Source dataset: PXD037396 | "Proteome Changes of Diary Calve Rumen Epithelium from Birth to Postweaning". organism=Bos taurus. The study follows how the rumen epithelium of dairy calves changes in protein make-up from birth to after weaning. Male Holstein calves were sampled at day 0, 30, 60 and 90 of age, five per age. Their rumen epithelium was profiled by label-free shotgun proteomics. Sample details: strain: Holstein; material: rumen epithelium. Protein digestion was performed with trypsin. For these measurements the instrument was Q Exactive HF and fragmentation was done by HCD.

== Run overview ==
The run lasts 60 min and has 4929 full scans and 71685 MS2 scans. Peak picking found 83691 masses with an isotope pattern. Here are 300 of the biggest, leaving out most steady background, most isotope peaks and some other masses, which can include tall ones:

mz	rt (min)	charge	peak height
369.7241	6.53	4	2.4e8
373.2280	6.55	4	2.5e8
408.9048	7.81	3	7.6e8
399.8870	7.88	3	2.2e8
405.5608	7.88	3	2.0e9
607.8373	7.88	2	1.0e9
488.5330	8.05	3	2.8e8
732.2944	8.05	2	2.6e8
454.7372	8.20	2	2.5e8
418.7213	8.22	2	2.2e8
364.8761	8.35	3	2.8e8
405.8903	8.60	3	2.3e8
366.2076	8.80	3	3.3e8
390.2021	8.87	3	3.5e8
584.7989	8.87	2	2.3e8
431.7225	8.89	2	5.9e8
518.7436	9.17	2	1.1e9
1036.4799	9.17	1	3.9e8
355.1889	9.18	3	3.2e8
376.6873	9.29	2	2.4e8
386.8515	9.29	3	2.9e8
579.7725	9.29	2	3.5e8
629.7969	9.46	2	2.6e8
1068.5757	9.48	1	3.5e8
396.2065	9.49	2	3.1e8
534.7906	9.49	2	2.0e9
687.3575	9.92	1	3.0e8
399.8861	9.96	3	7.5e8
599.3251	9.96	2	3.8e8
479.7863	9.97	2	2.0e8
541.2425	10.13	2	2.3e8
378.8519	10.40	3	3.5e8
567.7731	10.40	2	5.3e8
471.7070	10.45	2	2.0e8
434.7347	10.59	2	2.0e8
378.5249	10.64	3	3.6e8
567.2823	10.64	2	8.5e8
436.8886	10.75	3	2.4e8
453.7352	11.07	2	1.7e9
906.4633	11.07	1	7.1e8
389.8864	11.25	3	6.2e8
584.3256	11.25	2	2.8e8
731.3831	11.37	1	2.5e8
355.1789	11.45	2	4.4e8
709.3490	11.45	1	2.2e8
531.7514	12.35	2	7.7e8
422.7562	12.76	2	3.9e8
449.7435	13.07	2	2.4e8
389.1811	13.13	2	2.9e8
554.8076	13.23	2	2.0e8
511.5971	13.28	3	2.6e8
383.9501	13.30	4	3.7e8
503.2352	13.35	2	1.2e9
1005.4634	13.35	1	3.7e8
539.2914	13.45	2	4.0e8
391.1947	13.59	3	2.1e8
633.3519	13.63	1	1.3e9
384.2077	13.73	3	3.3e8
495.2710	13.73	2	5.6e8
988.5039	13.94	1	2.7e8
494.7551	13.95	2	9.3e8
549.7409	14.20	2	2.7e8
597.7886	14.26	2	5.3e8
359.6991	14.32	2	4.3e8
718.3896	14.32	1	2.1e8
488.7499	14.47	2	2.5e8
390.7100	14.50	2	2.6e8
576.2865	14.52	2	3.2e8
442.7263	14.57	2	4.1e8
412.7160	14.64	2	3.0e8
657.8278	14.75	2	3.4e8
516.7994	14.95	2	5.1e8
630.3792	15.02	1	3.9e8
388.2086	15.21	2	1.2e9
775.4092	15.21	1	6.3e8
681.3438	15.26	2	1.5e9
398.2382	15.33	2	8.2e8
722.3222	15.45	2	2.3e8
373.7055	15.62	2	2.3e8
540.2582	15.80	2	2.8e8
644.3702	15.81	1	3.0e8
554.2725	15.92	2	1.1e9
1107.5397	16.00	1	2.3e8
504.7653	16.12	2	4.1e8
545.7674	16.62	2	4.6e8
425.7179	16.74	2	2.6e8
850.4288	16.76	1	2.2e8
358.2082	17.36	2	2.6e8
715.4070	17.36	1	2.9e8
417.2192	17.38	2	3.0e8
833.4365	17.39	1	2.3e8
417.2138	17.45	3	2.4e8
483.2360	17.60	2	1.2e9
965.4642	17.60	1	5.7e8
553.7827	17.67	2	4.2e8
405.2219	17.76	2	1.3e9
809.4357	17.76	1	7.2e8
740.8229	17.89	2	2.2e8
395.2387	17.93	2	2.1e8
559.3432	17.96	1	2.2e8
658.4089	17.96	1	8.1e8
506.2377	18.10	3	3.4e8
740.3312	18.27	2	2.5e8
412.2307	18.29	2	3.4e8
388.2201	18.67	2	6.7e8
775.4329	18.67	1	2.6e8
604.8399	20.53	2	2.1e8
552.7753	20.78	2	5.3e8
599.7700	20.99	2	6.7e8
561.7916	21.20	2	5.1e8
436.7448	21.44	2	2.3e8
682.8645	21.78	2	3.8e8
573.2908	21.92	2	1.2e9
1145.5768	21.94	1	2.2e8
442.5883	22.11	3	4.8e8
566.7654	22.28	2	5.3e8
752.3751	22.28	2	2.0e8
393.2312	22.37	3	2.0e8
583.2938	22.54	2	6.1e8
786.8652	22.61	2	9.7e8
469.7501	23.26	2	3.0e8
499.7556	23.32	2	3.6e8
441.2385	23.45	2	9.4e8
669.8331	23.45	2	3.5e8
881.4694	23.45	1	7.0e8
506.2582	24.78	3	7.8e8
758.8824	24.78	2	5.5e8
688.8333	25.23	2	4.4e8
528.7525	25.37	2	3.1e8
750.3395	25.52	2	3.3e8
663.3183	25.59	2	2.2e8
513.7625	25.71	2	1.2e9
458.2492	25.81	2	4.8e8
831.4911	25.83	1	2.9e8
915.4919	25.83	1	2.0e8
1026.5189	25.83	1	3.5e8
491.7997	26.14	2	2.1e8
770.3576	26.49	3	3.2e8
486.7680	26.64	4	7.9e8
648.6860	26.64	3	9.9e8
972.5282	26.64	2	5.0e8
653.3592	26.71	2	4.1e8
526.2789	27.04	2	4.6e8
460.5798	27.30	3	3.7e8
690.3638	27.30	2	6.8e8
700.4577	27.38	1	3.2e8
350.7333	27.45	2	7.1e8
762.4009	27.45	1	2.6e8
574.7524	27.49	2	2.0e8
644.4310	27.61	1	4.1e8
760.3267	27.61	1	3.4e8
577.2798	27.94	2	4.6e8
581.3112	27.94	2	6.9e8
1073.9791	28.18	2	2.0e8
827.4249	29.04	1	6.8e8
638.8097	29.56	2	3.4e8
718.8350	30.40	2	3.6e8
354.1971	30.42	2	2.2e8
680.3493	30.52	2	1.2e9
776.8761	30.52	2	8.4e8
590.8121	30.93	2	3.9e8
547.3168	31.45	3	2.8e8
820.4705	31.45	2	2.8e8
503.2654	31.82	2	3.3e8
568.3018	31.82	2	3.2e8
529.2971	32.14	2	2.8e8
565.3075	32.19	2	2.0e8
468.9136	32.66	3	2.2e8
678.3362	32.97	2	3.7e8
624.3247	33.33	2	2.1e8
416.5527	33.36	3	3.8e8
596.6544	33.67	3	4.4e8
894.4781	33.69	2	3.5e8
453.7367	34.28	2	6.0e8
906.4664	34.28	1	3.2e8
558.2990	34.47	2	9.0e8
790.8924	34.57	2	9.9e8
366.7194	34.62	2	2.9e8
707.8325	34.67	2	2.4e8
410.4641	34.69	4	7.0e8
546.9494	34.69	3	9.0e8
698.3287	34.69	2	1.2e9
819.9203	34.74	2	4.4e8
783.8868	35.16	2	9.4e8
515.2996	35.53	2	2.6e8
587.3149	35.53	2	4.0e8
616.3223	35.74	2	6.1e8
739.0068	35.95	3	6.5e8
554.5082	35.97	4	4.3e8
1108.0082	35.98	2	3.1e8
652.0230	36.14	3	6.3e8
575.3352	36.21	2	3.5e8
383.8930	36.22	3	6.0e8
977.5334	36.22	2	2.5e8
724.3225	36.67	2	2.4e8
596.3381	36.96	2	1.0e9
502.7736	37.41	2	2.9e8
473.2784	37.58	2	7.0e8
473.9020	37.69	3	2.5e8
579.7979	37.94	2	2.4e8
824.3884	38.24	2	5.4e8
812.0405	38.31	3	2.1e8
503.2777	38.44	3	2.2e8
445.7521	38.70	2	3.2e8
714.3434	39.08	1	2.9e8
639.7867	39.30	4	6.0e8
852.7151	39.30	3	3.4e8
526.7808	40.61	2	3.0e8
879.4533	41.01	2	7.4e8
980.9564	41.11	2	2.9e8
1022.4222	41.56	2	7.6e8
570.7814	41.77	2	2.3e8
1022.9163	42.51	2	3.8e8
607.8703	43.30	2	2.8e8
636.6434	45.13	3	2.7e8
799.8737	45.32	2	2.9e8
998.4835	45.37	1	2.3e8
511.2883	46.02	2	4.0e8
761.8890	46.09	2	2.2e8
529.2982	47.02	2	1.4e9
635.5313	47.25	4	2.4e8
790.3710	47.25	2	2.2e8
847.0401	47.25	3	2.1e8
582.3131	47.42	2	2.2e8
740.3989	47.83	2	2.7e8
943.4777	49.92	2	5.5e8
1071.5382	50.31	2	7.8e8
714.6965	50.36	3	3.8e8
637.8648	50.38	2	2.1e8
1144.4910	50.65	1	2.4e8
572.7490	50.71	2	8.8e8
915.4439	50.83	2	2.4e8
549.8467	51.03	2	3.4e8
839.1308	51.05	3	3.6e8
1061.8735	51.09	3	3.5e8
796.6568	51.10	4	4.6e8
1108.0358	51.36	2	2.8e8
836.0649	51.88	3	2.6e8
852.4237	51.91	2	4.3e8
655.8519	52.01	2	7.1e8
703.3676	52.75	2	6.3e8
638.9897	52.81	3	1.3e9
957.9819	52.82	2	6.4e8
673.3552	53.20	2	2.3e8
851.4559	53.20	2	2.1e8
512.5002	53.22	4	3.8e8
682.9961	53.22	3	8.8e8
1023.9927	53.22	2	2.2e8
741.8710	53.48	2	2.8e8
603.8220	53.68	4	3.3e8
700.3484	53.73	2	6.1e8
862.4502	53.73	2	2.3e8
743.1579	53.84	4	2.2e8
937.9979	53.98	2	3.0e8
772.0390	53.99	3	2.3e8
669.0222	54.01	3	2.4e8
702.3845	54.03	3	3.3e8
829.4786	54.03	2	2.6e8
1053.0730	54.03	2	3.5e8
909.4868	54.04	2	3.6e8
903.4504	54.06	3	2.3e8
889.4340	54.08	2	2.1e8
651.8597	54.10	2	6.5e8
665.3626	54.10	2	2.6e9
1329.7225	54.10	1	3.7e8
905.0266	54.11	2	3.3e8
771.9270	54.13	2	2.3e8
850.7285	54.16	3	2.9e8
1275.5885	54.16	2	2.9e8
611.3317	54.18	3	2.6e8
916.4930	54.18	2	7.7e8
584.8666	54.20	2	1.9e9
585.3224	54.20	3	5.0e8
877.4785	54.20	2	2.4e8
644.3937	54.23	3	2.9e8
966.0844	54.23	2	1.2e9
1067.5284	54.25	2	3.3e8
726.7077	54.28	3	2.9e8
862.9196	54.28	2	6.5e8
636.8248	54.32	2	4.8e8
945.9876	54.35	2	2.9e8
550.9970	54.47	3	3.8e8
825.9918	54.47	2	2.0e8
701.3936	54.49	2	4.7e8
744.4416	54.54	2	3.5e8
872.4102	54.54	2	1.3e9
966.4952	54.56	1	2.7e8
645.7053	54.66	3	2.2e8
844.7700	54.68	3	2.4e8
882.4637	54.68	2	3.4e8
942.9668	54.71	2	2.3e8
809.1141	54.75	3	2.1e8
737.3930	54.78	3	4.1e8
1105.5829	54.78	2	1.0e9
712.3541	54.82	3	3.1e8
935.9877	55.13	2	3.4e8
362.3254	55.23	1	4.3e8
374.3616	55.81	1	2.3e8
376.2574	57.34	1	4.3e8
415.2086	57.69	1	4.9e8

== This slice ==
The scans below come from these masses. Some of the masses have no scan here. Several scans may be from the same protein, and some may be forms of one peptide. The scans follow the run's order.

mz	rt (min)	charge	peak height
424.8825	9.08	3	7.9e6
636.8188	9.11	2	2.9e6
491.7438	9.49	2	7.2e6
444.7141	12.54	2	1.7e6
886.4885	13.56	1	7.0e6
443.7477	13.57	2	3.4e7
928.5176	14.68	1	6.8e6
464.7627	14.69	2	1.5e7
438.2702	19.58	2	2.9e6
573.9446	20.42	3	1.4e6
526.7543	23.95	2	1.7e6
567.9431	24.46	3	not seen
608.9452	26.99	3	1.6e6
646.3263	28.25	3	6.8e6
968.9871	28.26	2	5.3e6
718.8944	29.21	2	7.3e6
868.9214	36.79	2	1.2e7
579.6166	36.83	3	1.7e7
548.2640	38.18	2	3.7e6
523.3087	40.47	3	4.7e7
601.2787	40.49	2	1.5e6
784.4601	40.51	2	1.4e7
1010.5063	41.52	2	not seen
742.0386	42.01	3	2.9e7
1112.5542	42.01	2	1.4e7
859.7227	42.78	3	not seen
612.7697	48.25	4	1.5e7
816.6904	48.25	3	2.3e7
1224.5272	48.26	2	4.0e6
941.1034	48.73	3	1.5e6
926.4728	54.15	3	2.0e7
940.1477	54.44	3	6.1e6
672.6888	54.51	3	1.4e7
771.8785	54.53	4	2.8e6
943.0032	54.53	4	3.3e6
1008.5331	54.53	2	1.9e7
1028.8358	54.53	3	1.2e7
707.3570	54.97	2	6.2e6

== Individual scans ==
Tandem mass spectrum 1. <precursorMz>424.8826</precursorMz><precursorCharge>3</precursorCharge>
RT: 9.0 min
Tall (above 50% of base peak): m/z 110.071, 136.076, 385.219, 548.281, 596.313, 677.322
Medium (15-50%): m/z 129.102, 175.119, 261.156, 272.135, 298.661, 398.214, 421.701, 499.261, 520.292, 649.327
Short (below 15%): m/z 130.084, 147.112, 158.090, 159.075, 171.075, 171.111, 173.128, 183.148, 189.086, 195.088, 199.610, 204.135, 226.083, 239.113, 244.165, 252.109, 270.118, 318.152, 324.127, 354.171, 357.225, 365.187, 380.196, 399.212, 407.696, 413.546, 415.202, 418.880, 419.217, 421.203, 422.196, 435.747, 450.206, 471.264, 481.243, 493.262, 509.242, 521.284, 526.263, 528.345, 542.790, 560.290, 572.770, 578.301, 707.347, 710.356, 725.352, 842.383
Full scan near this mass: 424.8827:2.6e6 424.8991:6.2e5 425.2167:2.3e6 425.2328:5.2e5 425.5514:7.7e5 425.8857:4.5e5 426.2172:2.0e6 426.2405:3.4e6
What it could be:
  RDLYEPTHGGK (near certain, 99%)
Peak annotations:
147.11: y1
204.14: y2
261.16: y3
398.21: y4
199.61: y4^2
499.26: y5
596.31: y6
298.66: y6^2
725.35: y7
272.14: b2
385.22: b3
548.28: b4
677.32: b5
129.10: y1-H2O
130.08: y1-NH3
578.30: y6-H2O
707.35: y7-H2O
357.23: a3
649.33: a5
418.88: precursor-H2O^3
195.09: internal HG
239.11: internal TH
252.11: internal HGG
450.21: internal PTHGG
110.07: H immonium
136.08: Y immonium
419.22: precursor-H2O^3 M+1

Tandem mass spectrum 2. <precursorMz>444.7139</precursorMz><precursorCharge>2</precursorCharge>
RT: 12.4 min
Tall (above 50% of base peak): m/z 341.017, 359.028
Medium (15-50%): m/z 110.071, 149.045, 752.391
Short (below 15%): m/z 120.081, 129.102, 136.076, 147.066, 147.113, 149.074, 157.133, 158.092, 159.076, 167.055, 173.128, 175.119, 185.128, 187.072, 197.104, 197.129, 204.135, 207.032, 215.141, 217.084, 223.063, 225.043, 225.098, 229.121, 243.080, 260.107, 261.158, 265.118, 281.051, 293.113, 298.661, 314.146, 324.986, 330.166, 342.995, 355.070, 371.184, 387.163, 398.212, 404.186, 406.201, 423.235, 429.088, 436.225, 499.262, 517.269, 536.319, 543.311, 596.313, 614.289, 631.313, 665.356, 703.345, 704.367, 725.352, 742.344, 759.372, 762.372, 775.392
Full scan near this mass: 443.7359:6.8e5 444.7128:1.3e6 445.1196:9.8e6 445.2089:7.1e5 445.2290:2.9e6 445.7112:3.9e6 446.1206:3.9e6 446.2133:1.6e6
Compared with scan 1, this peptide measures about 384.21 Da lighter. Shared peaks include that scan's y1, y2, y3, y4, y5, y6, y6^2 and y7. Shifted by that mass: that scan's b5 to 293.11 (b2 here).
What it could be:
  YEPTHGGK (very likely, 90%)
Peak annotations:
147.11: y1
204.14: y2
261.16: y3
398.21: y4
499.26: y5
596.31: y6
298.66: y6^2
725.35: y7
293.11: b2
129.10: y1-H2O
265.12: a2
110.07: H immonium
136.08: Y immonium

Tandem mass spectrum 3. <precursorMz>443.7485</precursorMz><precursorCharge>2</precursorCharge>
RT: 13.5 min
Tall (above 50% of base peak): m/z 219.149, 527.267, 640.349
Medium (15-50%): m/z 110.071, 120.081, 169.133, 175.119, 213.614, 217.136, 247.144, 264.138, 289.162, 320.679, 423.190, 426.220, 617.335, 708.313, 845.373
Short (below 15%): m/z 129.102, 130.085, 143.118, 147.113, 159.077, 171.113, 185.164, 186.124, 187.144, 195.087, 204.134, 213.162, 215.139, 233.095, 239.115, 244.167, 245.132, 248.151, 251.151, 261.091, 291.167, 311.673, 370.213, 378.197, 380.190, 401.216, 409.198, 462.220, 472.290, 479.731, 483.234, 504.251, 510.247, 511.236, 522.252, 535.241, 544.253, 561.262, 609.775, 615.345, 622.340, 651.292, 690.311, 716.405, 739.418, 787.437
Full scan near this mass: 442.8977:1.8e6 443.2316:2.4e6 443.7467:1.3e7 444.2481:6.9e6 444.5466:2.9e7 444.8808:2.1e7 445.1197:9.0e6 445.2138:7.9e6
What it could be:
  FVLTHGGR (near certain, 99%)
Peak annotations:
175.12: y1
289.16: y3
426.22: y4
213.61: y4^2
527.27: y5
264.14: y5^2
640.35: y6
320.68: y6^2
739.42: y7
370.21: y7^2
247.14: b2
409.20: y4-NH3
622.34: y6-H2O
311.67: y6-H2O^2
219.15: a2
187.14: internal LT-CO
195.09: internal HG
215.14: internal LT
239.12: internal TH
110.07: H immonium
120.08: F immonium
Probable second peptide in the scan: VAVLSQNR, charge 2, m/z 443.76; its peaks: b2 171.11, y4 504.25, y5 617.34, y6 716.41, y7 787.44

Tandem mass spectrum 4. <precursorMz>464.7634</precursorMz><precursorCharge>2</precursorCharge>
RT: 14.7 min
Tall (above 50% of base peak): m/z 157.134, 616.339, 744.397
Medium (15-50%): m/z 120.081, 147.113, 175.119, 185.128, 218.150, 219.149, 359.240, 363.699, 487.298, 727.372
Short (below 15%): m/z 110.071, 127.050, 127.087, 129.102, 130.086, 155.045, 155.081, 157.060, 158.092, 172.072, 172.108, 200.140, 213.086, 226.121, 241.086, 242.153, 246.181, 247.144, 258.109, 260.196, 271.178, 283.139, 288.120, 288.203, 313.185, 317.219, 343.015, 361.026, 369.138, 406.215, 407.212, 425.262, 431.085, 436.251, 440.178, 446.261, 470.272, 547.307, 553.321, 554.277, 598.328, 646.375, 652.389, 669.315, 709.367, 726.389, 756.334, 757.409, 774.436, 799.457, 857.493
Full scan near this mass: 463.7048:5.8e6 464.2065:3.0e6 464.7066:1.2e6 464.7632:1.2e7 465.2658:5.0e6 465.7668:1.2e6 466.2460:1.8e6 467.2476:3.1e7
What it could be:
  ALQEQALR (near certain, 99%)
Peak annotations:
175.12: y1
288.20: y2
359.24: y3
487.30: y4
616.34: y5
744.40: y6
857.49: y7
185.13: b2
313.19: b3
158.09: y1-NH3
271.18: y2-NH3
470.27: y4-NH3
598.33: y5-H2O
726.39: y6-H2O
727.37: y6-NH3
363.70: y6-H2O^2
157.13: a2
258.11: internal QE

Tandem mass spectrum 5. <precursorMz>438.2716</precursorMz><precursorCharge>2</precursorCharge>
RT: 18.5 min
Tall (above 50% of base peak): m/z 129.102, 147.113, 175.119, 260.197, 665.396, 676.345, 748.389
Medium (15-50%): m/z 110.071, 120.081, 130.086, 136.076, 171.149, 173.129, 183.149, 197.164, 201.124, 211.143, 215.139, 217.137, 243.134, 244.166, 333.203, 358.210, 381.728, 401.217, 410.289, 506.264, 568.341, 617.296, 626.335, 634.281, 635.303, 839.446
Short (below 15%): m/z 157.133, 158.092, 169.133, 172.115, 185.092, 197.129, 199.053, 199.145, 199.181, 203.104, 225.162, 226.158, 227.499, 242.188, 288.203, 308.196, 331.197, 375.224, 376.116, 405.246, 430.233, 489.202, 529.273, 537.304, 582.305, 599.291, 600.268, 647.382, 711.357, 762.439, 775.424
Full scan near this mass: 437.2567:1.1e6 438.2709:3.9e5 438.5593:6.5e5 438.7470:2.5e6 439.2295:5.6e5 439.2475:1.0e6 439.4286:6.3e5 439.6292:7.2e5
What it could be:
  IPPPLPNK (near certain, 99%)
Peak annotations:
147.11: y1
358.21: y3
568.34: y5
665.40: y6
333.20: y6^2
762.44: y7
381.73: y7^2
211.14: b2
308.20: b3
405.25: b4
129.10: y1-H2O
130.09: y1-NH3
183.15: a2

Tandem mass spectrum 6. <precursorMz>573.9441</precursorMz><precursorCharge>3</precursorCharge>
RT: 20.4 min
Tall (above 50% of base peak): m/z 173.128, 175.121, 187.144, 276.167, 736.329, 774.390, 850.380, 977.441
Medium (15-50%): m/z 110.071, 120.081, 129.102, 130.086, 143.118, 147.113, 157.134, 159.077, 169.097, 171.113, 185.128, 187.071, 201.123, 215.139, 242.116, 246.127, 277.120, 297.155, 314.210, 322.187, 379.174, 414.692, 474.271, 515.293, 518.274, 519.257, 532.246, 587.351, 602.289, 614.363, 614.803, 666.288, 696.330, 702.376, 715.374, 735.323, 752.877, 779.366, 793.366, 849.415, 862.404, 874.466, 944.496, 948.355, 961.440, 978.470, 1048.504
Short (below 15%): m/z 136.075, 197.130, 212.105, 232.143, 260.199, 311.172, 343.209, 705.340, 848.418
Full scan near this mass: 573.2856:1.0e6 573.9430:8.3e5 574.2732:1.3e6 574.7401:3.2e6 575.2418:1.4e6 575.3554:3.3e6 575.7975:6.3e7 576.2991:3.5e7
What it could be:
  NPVHN(+0.98)GHALLM(+15.99)QDTR (very likely, 90%)
Peak annotations:
175.12: y1
276.17: y2
519.26: y4
666.29: y5
779.37: y6
705.34: y12^2
212.11: b2
311.17: b3
379.17: b7^2
414.69: b8^2
602.29: y5-CH4SO
715.37: y6-CH4SO
696.33: y12-H2O^2
110.07: H immonium

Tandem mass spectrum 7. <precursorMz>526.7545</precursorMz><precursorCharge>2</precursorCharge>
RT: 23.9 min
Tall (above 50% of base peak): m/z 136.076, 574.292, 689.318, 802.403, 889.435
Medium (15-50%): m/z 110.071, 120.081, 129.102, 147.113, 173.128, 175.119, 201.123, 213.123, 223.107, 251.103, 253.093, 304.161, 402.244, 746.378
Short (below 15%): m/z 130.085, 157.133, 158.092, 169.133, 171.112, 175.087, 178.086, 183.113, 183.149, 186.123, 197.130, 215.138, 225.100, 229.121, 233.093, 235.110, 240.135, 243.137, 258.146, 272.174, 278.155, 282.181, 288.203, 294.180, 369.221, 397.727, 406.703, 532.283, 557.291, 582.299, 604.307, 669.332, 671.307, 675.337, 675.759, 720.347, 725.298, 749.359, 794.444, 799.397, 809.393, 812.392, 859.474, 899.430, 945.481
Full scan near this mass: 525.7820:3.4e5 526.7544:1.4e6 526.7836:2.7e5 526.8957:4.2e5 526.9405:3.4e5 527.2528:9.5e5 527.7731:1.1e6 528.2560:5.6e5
What it could be:
  YSLDGDNIR (near certain, 99%)
Peak annotations:
175.12: y1
288.20: y2
402.24: y3
574.29: y5
689.32: y6
802.40: y7
889.44: y8
251.10: b2
158.09: y1-NH3
671.31: y6-H2O
233.09: b2-H2O
223.11: a2
173.13: internal SL-CO
183.11: internal SL-H2O
201.12: internal SL
136.08: Y immonium

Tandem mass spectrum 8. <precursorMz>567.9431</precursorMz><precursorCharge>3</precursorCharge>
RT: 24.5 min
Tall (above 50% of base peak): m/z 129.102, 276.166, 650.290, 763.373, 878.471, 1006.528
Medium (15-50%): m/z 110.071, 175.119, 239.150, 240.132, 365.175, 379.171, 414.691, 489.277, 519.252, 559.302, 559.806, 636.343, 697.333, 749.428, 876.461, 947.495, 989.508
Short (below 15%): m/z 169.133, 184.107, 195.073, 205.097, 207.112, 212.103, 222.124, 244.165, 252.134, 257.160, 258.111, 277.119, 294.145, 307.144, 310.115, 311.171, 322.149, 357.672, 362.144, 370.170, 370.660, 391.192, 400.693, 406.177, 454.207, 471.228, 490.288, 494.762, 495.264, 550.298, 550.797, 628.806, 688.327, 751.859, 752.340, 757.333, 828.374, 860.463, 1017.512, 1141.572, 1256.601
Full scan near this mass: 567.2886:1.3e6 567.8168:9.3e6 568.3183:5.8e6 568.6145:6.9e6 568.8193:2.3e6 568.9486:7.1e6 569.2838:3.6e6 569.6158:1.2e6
What it could be:
  NP(+15.99)VHN(-17.03)GHALLMQDTR (toss-up, 40%)
  NPVH(+15.99)N(-17.03)GHALLMQDTR (long shot, 25%)
  NPVHN(-17.03)GH(+15.99)ALLMQDTR (long shot, 5%)
  other (long shot, 30%)
Localization is not certain.
Peak annotations, assuming the first:
175.12: y1
276.17: y2
391.19: y3
519.25: y4
650.29: y5
763.37: y6
876.46: y7
947.50: y8
1141.57: y10
688.33: y12^2
110.07: H immonium

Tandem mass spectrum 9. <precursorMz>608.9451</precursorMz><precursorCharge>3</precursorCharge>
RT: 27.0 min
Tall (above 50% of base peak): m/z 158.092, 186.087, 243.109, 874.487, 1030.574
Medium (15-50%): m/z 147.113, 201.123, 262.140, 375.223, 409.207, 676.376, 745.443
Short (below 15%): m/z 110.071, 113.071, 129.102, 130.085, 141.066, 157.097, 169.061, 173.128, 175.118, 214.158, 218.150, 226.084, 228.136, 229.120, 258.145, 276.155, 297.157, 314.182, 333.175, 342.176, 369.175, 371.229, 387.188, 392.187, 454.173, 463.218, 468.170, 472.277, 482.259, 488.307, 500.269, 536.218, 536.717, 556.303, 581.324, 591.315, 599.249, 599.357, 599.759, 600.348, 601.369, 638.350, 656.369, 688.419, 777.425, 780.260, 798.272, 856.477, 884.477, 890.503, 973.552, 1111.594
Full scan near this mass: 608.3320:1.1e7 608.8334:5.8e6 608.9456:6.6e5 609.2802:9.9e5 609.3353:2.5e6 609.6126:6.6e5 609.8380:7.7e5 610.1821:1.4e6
What it could be:
  HN(-17.03)NC(+57.02)MASHLTPAVYAR (long shot, 15%)
  HNN(-17.03)C(+57.02)MASHLTPAVYAR (long shot, 15%)
  other (likely, 70%)
Localization is not certain.
Peak annotations, assuming the first:
175.12: y1
676.38: y6
777.43: y7
890.50: y8
798.27: b7
468.17: b8^2
158.09: y1-NH3
392.19: y3-NH3
780.26: b7-H2O
110.07: H immonium

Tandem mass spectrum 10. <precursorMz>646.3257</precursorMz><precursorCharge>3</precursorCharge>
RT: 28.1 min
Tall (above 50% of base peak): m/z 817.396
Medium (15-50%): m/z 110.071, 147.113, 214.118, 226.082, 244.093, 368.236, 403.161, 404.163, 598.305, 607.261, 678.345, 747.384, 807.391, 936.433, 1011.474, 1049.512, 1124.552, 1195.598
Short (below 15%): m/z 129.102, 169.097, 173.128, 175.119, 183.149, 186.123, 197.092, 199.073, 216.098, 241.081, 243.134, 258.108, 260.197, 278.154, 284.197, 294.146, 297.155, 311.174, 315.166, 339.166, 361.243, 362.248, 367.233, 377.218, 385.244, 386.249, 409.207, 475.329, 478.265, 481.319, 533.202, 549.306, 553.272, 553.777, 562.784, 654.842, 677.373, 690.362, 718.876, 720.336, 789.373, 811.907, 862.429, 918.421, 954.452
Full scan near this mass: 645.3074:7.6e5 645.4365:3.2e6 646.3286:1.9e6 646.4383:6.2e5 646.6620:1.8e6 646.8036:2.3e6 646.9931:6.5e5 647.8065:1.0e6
What it could be:
  VNTEGGAIALGHPLGASGC(+57.02)R (near certain, 99%)
Peak annotations:
175.12: y1
607.26: y6
720.34: y7
817.40: y8
409.21: y8^2
954.45: y9
1011.47: y10
1124.55: y11
562.78: y11^2
1195.60: y12
598.31: y12^2
654.84: y13^2
690.36: y14^2
718.88: y15^2
747.38: y16^2
811.91: y17^2
862.43: y18^2
214.12: b2
315.17: b3
553.78: y11-H2O^2
197.09: b2-NH3
297.16: b3-H2O
186.12: a2
216.10: internal NT
110.07: H immonium
Probable second peptide in the scan: ENLEEEATVMK, charge 2, m/z 646.81; its peaks: y1 147.11, b2 244.09, y2 278.15, y3 377.22, y4 478.27, y5 549.31, y6 678.35, y7 807.39, y8 936.43, y9 1049.51

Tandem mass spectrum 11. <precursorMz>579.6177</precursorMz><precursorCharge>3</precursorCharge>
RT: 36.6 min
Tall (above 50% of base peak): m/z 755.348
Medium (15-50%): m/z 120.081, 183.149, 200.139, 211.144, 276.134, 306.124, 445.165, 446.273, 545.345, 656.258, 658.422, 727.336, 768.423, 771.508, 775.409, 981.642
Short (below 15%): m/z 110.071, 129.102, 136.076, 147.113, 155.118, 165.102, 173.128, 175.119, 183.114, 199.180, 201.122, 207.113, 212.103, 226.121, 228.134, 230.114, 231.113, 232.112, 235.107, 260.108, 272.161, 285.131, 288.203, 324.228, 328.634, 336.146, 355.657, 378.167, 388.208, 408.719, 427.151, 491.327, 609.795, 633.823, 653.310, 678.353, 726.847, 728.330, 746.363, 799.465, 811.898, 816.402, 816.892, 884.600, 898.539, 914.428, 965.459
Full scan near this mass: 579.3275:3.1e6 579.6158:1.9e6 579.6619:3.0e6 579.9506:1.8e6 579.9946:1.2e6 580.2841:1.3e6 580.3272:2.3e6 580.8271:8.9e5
What it could be:
  NLGFSTWDREENIR (near certain, 99%)
Peak annotations:
175.12: y1
288.20: y2
408.72: y6^2
609.80: y9^2
653.31: y10^2
726.85: y11^2
755.35: y12^2
811.90: y13^2
228.13: b2
914.43: y7-NH3
200.14: a2
120.08: F immonium

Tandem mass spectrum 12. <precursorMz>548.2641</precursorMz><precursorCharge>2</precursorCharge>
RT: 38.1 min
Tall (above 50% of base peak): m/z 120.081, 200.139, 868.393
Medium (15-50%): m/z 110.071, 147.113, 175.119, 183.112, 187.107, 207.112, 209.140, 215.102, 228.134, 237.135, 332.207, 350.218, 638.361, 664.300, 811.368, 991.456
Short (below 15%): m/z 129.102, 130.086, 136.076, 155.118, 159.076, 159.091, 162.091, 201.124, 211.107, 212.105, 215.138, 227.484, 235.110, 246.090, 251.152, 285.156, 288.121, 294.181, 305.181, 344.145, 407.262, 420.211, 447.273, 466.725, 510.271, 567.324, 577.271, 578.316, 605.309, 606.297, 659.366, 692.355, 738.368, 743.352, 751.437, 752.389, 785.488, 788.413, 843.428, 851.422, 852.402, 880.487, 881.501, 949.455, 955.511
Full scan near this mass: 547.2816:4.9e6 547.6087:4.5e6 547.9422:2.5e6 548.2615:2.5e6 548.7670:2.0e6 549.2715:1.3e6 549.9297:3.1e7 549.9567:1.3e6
What it could be:
  NLGFSTWDR (near certain, 99%)
Peak annotations:
175.12: y1
577.27: y4
664.30: y5
811.37: y6
868.39: y7
228.13: b2
285.16: b3
211.11: b2-NH3
200.14: a2
120.08: F immonium
159.09: W immonium

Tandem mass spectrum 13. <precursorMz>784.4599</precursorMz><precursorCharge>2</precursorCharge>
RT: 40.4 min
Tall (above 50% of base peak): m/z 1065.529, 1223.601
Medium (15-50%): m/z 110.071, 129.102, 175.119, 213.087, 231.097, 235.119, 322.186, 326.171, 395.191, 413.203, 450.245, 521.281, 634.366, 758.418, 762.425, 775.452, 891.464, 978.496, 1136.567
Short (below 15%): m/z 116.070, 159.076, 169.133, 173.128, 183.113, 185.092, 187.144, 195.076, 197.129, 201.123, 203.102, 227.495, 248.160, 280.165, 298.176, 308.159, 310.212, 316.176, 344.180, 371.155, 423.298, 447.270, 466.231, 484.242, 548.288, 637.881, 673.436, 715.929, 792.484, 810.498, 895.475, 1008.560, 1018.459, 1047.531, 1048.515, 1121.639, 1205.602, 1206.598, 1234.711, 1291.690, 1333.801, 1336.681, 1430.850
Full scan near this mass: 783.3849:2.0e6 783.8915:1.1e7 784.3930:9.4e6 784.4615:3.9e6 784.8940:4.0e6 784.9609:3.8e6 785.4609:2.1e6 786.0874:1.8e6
What it could be:
  HPVLLLHPLGGWTK (near certain, 99%)
Peak annotations:
248.16: y2
548.29: y5
758.42: y7
895.48: y8
1008.56: y9
1121.64: y10
1333.80: y12
1430.85: y13
715.93: y13^2
235.12: b2
447.27: b4
673.44: b6
810.50: b7
129.10: y1-H2O
316.18: b3-H2O
792.48: b7-H2O
775.45: precursor-H2O^2
310.21: internal PVL
423.30: internal PVLL
110.07: H immonium
Probable second peptide in the scan: ETISASSEQLAQFR, charge 2, m/z 783.89; its peaks: y1 175.12, b2 231.10, y2 322.19, b3 344.18, y3 450.25, y4 521.28, y5 634.37, y6 762.43, y7 891.46, y8 978.50, y9 1065.53, y10 1136.57, y11 1223.60, y12 1336.68

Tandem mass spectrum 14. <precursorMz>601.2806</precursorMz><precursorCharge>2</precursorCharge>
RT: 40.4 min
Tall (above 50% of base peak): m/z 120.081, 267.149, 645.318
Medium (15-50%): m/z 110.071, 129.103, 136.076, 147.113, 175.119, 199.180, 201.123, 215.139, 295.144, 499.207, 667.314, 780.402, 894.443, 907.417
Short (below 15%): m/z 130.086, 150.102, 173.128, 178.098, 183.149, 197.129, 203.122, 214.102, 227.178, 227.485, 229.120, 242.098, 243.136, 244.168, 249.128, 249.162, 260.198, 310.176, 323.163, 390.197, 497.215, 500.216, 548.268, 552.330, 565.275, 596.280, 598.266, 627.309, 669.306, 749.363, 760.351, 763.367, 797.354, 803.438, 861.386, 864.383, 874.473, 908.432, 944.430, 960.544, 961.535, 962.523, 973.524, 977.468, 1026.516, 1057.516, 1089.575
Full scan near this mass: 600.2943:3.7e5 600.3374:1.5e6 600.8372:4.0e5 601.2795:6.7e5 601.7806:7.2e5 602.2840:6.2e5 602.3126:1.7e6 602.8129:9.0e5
What it could be:
  FFFDPGTQDK (near certain, 99%)
Peak annotations:
147.11: y1
390.20: y3
548.27: y5
645.32: y6
323.16: y6^2
760.35: y7
907.42: y8
295.14: b2
129.10: y1-H2O
130.09: y1-NH3
627.31: y6-H2O
267.15: a2
120.08: F immonium

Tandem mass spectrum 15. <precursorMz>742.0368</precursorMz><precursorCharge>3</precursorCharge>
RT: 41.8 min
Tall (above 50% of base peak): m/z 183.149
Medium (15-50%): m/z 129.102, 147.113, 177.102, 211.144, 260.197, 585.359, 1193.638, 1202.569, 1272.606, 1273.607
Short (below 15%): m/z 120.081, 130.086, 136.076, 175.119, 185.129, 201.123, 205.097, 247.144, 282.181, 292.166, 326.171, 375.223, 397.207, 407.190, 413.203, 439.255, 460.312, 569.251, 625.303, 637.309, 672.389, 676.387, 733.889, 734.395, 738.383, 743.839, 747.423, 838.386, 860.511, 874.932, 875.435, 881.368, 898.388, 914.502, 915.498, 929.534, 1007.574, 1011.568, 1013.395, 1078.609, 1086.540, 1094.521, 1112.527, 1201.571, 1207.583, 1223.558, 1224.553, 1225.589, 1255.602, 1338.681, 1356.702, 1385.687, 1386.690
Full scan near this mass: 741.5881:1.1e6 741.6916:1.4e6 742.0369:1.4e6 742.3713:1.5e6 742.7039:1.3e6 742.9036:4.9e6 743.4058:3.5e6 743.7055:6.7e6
What it could be:
  GFTGIDSDYEKPESPELVLK (very likely, 90%)
Peak annotations:
147.11: y1
260.20: y2
1011.57: y9
874.93: y15^2
205.10: b2
129.10: y1-H2O
130.09: y1-NH3
177.10: a2
120.08: F immonium
136.08: Y immonium
875.44: y15^2 M+1

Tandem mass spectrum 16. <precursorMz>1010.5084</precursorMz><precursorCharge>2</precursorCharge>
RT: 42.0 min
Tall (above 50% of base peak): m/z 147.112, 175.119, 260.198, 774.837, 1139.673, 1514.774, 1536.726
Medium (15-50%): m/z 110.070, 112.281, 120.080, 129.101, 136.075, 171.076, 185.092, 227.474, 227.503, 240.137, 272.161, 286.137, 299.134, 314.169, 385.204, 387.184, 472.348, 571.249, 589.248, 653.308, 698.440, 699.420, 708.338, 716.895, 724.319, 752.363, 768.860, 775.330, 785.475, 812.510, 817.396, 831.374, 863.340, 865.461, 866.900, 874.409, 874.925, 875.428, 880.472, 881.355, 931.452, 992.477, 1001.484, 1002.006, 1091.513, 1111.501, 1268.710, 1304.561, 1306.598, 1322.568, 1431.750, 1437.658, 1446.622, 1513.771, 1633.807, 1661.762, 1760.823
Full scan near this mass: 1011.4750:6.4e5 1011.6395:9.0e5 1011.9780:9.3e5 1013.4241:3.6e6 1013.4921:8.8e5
Against scan 15, the neutral mass is about 204.09 Da lighter. Recurring here: scan 15's y1, y2 and y15^2.
What it could be:
  TGIDSDYEKPESPELVLK (near certain, 99%)
Peak annotations:
147.11: y1
260.20: y2
472.35: y4
698.44: y6
785.48: y7
1139.67: y10
1268.71: y11
1431.75: y12
1633.81: y14
874.93: y15^2
272.16: b3
387.18: b4
589.25: b6
881.36: b8
1322.57: b12
774.84: b14^2
1661.76: b15
831.37: b15^2
1760.82: b16
129.10: y1-H2O
863.34: b8-H2O
1304.56: b12-H2O
1002.01: precursor-NH3^2
286.14: internal GID
653.31: internal PESPEL
136.08: Y immonium
875.43: y15^2 M+1

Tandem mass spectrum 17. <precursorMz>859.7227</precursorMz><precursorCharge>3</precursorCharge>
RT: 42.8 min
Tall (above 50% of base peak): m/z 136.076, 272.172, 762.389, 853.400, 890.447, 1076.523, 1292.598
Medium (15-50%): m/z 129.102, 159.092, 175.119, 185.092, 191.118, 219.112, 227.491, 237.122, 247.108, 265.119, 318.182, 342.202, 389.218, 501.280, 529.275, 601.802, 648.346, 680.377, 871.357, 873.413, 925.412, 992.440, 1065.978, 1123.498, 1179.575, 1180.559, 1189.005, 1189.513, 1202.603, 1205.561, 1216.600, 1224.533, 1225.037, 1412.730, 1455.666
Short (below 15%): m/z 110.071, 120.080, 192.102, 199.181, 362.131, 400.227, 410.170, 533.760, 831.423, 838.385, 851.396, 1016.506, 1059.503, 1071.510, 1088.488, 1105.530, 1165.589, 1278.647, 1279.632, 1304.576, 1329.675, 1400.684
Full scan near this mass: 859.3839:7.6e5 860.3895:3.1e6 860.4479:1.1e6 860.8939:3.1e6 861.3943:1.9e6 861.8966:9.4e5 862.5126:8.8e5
What it could be:
  KAMDFYDPERHDEFDFISGTR isolated at M+1 (very likely, 90%)
Peak annotations:
175.12: y1
680.38: y6
1071.51: y9
853.40: y14^2
992.44: y16^2
1065.98: y17^2
1123.50: y18^2
1189.01: y19^2
1224.53: y20^2
871.36: b7
410.17: internal FDF
110.07: H immonium
120.08: F immonium
136.08: Y immonium
1189.51: y19^2 M+1
1225.04: y20^2 M+1

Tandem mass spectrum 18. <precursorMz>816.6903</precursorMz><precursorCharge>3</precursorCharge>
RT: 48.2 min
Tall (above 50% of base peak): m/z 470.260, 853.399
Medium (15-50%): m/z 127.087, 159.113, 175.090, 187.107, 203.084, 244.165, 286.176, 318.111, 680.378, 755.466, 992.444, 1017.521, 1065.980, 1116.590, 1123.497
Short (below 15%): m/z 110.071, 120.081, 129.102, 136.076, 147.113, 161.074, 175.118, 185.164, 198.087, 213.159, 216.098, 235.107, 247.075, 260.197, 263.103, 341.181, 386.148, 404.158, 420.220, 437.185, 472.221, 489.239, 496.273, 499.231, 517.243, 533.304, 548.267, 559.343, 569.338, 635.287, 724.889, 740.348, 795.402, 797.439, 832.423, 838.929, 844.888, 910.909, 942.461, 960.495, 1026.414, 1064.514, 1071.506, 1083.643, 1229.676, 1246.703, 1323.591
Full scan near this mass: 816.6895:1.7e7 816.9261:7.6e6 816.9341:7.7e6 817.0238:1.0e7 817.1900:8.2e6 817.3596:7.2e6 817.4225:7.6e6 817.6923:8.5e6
What it could be:
  AMDFYDPERHDEFDFISGTR (near certain, 99%)
Peak annotations:
175.12: y1
420.22: y4
533.30: y5
680.38: y6
795.40: y7
942.46: y8
1071.51: y9
1323.59: y11
740.35: y12^2
853.40: y14^2
910.91: y15^2
992.44: y16^2
1065.98: y17^2
1123.50: y18^2
203.08: b2
318.11: b3
844.89: y14-NH3^2
175.09: a2
235.11: internal DF-CO
247.08: internal MD
263.10: internal DF
635.29: internal PERHD
110.07: H immonium
120.08: F immonium
136.08: Y immonium

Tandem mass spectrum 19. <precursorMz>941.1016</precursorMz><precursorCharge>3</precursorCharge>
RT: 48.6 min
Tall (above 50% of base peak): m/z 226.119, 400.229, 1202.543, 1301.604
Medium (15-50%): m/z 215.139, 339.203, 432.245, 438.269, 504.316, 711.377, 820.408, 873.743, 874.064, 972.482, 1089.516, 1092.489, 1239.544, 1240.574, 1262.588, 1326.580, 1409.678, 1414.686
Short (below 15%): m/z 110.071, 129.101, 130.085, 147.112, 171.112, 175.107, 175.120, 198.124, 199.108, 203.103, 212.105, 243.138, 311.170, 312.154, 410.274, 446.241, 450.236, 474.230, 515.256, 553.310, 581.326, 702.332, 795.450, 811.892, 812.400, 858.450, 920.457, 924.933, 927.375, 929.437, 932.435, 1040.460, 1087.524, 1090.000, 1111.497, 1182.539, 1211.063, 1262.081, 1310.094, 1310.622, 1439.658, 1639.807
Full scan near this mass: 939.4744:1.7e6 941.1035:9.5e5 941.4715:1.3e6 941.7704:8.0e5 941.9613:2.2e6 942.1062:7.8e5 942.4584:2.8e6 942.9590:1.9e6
What it could be:
  TTPTGWTLDQC(+57.02)IQTGVDNPGHPFIK with a potassium ion in place of a proton (+37.956 Da) (unlocalised) (toss-up, 40%)
  other (toss-up, 60%)
Peak annotations:
147.11: y1
504.32: y4
795.45: y7
924.93: y16^2
1089.52: y19^2
1182.54: y20^2
1211.06: y21^2
1310.09: y23^2
873.74: y23^3
203.10: b2
858.45: b8
129.10: y1-H2O
130.09: y1-NH3
1301.60: y12-H2O
1202.54: y21-NH3^2
175.11: a2
110.07: H immonium

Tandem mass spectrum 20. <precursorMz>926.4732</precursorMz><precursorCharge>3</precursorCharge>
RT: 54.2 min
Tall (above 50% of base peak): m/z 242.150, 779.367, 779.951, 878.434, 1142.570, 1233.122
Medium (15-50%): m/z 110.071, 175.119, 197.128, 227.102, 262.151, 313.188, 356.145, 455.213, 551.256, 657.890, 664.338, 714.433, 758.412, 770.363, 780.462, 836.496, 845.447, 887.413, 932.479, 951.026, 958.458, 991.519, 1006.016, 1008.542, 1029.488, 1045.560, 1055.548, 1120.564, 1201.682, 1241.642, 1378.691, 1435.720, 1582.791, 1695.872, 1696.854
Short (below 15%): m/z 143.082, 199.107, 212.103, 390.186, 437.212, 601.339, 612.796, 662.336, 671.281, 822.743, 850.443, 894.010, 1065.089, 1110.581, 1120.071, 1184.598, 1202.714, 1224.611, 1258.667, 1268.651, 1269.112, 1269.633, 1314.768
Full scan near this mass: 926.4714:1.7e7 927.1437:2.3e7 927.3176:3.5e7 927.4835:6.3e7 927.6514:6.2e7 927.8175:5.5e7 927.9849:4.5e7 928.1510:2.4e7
What it could be:
  AAVAPEEVSEVIFGHVLAAGC(+57.02)GQNPVR (near certain, 99%)
Peak annotations:
175.12: y1
887.41: y8
958.46: y9
1029.49: y10
1142.57: y11
1241.64: y12
1378.69: y13
1435.72: y14
1582.79: y15
1695.87: y16
1006.02: y19^2
1055.55: y20^2
1120.07: y21^2
1184.60: y22^2
1233.12: y23^2
1268.65: y24^2
143.08: b2
242.15: b3
313.19: b4
1224.61: y12-NH3
356.15: internal PEE
455.21: internal PEEV
110.07: H immonium
1120.56: y21^2 M+1

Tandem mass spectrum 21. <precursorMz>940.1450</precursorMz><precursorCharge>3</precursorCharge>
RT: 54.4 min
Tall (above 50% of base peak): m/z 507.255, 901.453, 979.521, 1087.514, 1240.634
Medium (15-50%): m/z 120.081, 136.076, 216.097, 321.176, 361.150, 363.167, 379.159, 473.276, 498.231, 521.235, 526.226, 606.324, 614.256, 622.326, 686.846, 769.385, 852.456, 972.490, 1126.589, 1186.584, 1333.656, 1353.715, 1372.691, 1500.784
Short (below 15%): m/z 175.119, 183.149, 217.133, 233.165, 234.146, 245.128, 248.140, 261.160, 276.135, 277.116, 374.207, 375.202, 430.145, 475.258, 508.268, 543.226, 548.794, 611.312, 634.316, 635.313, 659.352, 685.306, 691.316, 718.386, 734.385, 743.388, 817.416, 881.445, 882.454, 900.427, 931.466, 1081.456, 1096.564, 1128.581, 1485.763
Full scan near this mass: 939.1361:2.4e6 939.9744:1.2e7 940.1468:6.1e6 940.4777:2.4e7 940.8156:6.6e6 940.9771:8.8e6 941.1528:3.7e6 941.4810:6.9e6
What it could be:
  KIHESSGLPFFEIFVDAPLNIC(+57.02)ER (near certain, 99%)
Peak annotations:
175.12: y1
691.32: y5
901.45: y7
972.49: y8
1087.51: y9
1186.58: y10
1333.66: y11
852.46: b8
475.26: b9^2
1096.56: b10
548.79: b10^2
622.33: b11^2
1372.69: b12
686.85: b12^2
1485.76: b13
743.39: b13^2
734.39: b13-H2O^2
521.24: internal PFFE
120.08: F immonium

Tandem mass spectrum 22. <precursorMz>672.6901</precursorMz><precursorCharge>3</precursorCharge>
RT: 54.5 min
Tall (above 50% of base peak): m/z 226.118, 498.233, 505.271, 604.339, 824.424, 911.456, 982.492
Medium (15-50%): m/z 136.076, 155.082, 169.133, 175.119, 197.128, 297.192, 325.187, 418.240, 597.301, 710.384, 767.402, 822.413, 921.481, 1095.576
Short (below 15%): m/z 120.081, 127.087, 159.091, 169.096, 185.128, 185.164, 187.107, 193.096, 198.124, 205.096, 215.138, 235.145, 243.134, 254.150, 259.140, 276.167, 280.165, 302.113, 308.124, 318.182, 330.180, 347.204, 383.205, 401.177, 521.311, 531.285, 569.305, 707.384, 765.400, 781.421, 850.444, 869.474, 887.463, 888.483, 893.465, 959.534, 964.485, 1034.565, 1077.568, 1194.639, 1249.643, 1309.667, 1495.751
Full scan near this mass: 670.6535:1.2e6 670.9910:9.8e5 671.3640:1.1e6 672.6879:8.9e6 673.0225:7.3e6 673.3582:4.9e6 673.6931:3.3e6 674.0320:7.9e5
What it could be:
  GPAVPVWDVLASGYVSAATR (near certain, 99%)
Peak annotations:
175.12: y1
276.17: y2
347.20: y3
418.24: y4
505.27: y5
604.34: y6
767.40: y7
824.42: y8
911.46: y9
982.49: y10
1095.58: y11
1194.64: y12
1309.67: y13
1495.75: y14
155.08: b2
226.12: b3
325.19: b4
521.31: b6
707.38: b7
822.41: b8
921.48: b9
1034.57: b10
259.14: y2-NH3
330.18: y3-NH3
964.49: y10-H2O
1077.57: y11-H2O
887.46: y17-NH3^2
127.09: a2
198.12: a3
297.19: a4
169.10: internal PA
169.13: internal VP-CO
185.13: internal LA
187.11: internal VS
197.13: internal VP
302.11: internal WD
308.12: internal SGY
383.21: internal PVW
498.23: internal PVWD
597.30: internal PVWDV
710.38: internal PVWDVL
136.08: Y immonium
159.09: W immonium

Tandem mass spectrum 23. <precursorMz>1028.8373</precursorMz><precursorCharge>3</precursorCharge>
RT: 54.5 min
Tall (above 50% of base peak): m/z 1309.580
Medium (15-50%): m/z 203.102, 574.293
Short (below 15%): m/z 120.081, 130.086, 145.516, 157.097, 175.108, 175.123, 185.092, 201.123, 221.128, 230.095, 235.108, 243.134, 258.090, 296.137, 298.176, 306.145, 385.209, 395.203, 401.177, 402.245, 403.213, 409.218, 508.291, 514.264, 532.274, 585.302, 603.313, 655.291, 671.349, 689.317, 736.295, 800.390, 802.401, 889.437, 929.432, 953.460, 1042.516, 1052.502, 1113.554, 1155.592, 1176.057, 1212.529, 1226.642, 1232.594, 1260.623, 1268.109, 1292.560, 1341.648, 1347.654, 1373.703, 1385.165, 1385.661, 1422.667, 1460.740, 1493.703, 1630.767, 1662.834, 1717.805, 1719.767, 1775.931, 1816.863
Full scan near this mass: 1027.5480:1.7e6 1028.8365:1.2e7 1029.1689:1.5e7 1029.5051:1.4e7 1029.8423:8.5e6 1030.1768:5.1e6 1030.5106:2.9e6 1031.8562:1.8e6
Compared with scan 7, this peptide measures about 2032.00 Da heavier. Shared peaks include scan 7's y3, y5, y6, y7 and y8.
What it could be:
  TTISFALEEYLVSHAIPC(+57.02)YSLDGDNIR (near certain, 99%)
Peak annotations:
402.25: y3
574.29: y5
689.32: y6
802.40: y7
889.44: y8
1052.50: y9
1212.53: y10
1309.58: y11
655.29: y11^2
1422.67: y12
1493.70: y13
1630.77: y14
1717.81: y15
1816.86: y16
1176.06: y20^2
1232.59: y21^2
1268.11: y22^2
1341.65: y23^2
1385.17: y24^2
203.10: b2
403.21: b4
1662.83: b15
1775.93: b16
1292.56: y11-NH3
185.09: b2-H2O
298.18: b3-H2O
385.21: b4-H2O
532.27: b5-H2O
603.31: b6-H2O
175.11: a2
201.12: internal IS
230.10: internal PC(+57.02)-CO
235.11: internal SF
243.13: internal LE
258.09: internal PC(+57.02)
296.14: internal SHA
306.15: internal SFA
395.20: internal VSHA
409.22: internal SHAI
736.30: internal PC(+57.02)YSLD
120.08: F immonium
1385.66: y24^2 M+1

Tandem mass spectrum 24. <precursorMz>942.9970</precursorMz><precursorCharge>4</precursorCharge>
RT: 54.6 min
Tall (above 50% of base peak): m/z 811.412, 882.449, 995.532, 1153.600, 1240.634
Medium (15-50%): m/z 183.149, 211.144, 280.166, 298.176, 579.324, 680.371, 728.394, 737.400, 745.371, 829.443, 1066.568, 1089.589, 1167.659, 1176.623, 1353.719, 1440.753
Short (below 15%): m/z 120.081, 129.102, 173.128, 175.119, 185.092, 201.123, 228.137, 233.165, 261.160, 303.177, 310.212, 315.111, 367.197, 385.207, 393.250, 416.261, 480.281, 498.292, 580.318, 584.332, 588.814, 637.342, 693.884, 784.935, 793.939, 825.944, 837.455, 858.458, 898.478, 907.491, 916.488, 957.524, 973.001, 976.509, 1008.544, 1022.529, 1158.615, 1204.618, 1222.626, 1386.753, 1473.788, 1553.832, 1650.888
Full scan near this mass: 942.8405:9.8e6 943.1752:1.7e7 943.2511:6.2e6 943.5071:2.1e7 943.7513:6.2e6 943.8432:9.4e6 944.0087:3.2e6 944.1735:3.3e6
What it could be:
  EKEYLQVVHFGTLIDDGVINMSIPIVLPISADDK (very likely, 90%)
Peak annotations:
745.37: y7
858.46: y8
957.52: y9
1167.66: y11
584.33: y11^2
1553.83: y29^2
637.34: b10^2
829.44: b14^2
973.00: b17^2
1022.53: b18^2
129.10: y1-H2O
185.09: b3-H2O^2
120.08: F immonium

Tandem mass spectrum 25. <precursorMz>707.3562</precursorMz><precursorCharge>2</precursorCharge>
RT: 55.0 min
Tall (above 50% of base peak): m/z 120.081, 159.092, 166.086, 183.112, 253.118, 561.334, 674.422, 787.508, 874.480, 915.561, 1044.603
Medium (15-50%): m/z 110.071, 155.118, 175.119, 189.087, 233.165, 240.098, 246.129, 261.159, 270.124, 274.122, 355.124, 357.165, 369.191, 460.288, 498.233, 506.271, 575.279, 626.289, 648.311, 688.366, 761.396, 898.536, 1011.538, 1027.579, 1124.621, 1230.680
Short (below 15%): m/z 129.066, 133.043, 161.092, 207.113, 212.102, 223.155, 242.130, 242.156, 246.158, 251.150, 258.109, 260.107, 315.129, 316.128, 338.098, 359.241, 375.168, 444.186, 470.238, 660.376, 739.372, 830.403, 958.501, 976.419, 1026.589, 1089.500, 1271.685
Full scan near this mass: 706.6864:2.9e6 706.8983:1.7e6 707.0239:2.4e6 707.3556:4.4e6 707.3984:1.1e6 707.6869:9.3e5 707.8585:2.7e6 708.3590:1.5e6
What it could be:
  LFADAGLVC(+57.02)ITSF (likely, 80%)
  other (long shot, 20%)
Peak annotations:
166.09: y1
253.12: y2
261.16: b2
575.28: b6
688.37: b7
233.17: a2
120.08: F immonium
133.04: C(cam) immonium

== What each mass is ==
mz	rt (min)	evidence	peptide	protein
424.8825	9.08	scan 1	RDLYEPTHGGK	PAPSS2
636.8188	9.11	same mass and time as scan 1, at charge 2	RDLYEPTHGGK	PAPSS2
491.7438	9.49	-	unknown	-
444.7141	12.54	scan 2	YEPTHGGK	PAPSS2
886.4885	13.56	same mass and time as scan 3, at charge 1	FVLTHGGR	PAPSS2
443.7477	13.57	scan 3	FVLTHGGR	PAPSS2
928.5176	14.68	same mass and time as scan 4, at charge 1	ALQEQALR	EPPK1
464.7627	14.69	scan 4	ALQEQALR	EPPK1
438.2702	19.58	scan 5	IPPPLPNK	CKMT1
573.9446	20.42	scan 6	NPVHN(+0.98)GHALLM(+15.99)QDTR	PAPSS2
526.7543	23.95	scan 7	YSLDGDNIR	PAPSS2
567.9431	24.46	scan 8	NP(+15.99)VHN(-17.03)GHALLMQDTR (only a guess)	PAPSS2, if the peptide is right
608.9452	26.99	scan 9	HN(-17.03)NC(+57.02)MASHLTPAVYAR (only a guess)	CKMT1, if the peptide is right
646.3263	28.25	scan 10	VNTEGGAIALGHPLGASGC(+57.02)R	ACAT2
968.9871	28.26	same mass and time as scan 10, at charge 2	VNTEGGAIALGHPLGASGC(+57.02)R	ACAT2
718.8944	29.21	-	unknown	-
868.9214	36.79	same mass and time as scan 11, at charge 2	NLGFSTWDREENIR	PAPSS2
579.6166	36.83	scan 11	NLGFSTWDREENIR	PAPSS2
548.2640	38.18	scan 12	NLGFSTWDR	PAPSS2
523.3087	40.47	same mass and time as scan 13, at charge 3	HPVLLLHPLGGWTK	PAPSS2
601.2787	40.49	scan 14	FFFDPGTQDK	EPPK1
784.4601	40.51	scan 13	HPVLLLHPLGGWTK	PAPSS2
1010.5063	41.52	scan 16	TGIDSDYEKPESPELVLK	PAPSS2
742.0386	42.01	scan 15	GFTGIDSDYEKPESPELVLK	PAPSS2
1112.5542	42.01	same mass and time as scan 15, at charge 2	GFTGIDSDYEKPESPELVLK	PAPSS2
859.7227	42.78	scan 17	KAMDFYDPERHDEFDFISGTR isolated at M+1	PAPSS2
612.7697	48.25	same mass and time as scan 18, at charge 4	AMDFYDPERHDEFDFISGTR	PAPSS2
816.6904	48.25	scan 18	AMDFYDPERHDEFDFISGTR	PAPSS2
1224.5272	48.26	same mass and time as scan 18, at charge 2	AMDFYDPERHDEFDFISGTR	PAPSS2
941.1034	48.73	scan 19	TTPTGWTLDQC(+57.02)IQTGVDNPGHPFIK, carrying a potassium ion in place of a proton (+37.956 Da) at an undetermined site (only a guess)	CKMT1, if the peptide is right
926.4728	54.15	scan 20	AAVAPEEVSEVIFGHVLAAGC(+57.02)GQNPVR	ACAT2
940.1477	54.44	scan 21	KIHESSGLPFFEIFVDAPLNIC(+57.02)ER	PAPSS2
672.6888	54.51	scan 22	GPAVPVWDVLASGYVSAATR	EPPK1
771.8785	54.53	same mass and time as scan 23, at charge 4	TTISFALEEYLVSHAIPC(+57.02)YSLDGDNIR	PAPSS2
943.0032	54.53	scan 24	EKEYLQVVHFGTLIDDGVINMSIPIVLPISADDK	PAPSS2
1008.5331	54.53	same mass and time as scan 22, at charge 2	GPAVPVWDVLASGYVSAATR	EPPK1
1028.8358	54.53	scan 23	TTISFALEEYLVSHAIPC(+57.02)YSLDGDNIR	PAPSS2
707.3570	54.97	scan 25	LFADAGLVC(+57.02)ITSF (uncertain)	PAPSS2, if the peptide is right

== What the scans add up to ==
- Scans 1, 2, 3, 6, 7, 11, 12, 13, 15, 16, 17, 18, 21, 23 and 24: 15 peptides of 3'-phosphoadenosine 5'-phosphosulfate synthase 2 (PAPSS2, Q0VC88). These scans cover residues 56-82, 88-101, 134-157, 174-193, 274-307, 316-323, 412-426, 436-449, 524-534 and 560-580 of its 615 residues. Scans 8 and 25 may belong here too.
- Scans 4, 14 and 22: 3 peptides of Epiplakin 1 (EPPK1, A0A3Q1LMV9). These scans cover residues 1401-1410, 2524-2543 and 2612-2619 of its 3449 residues.
- Scans 10 and 20: 2 peptides of Acetyl-CoA acetyltransferase 2 (ACAT2, Q17QI3). These scans cover residues 45-71 and 342-361 of its 397 residues.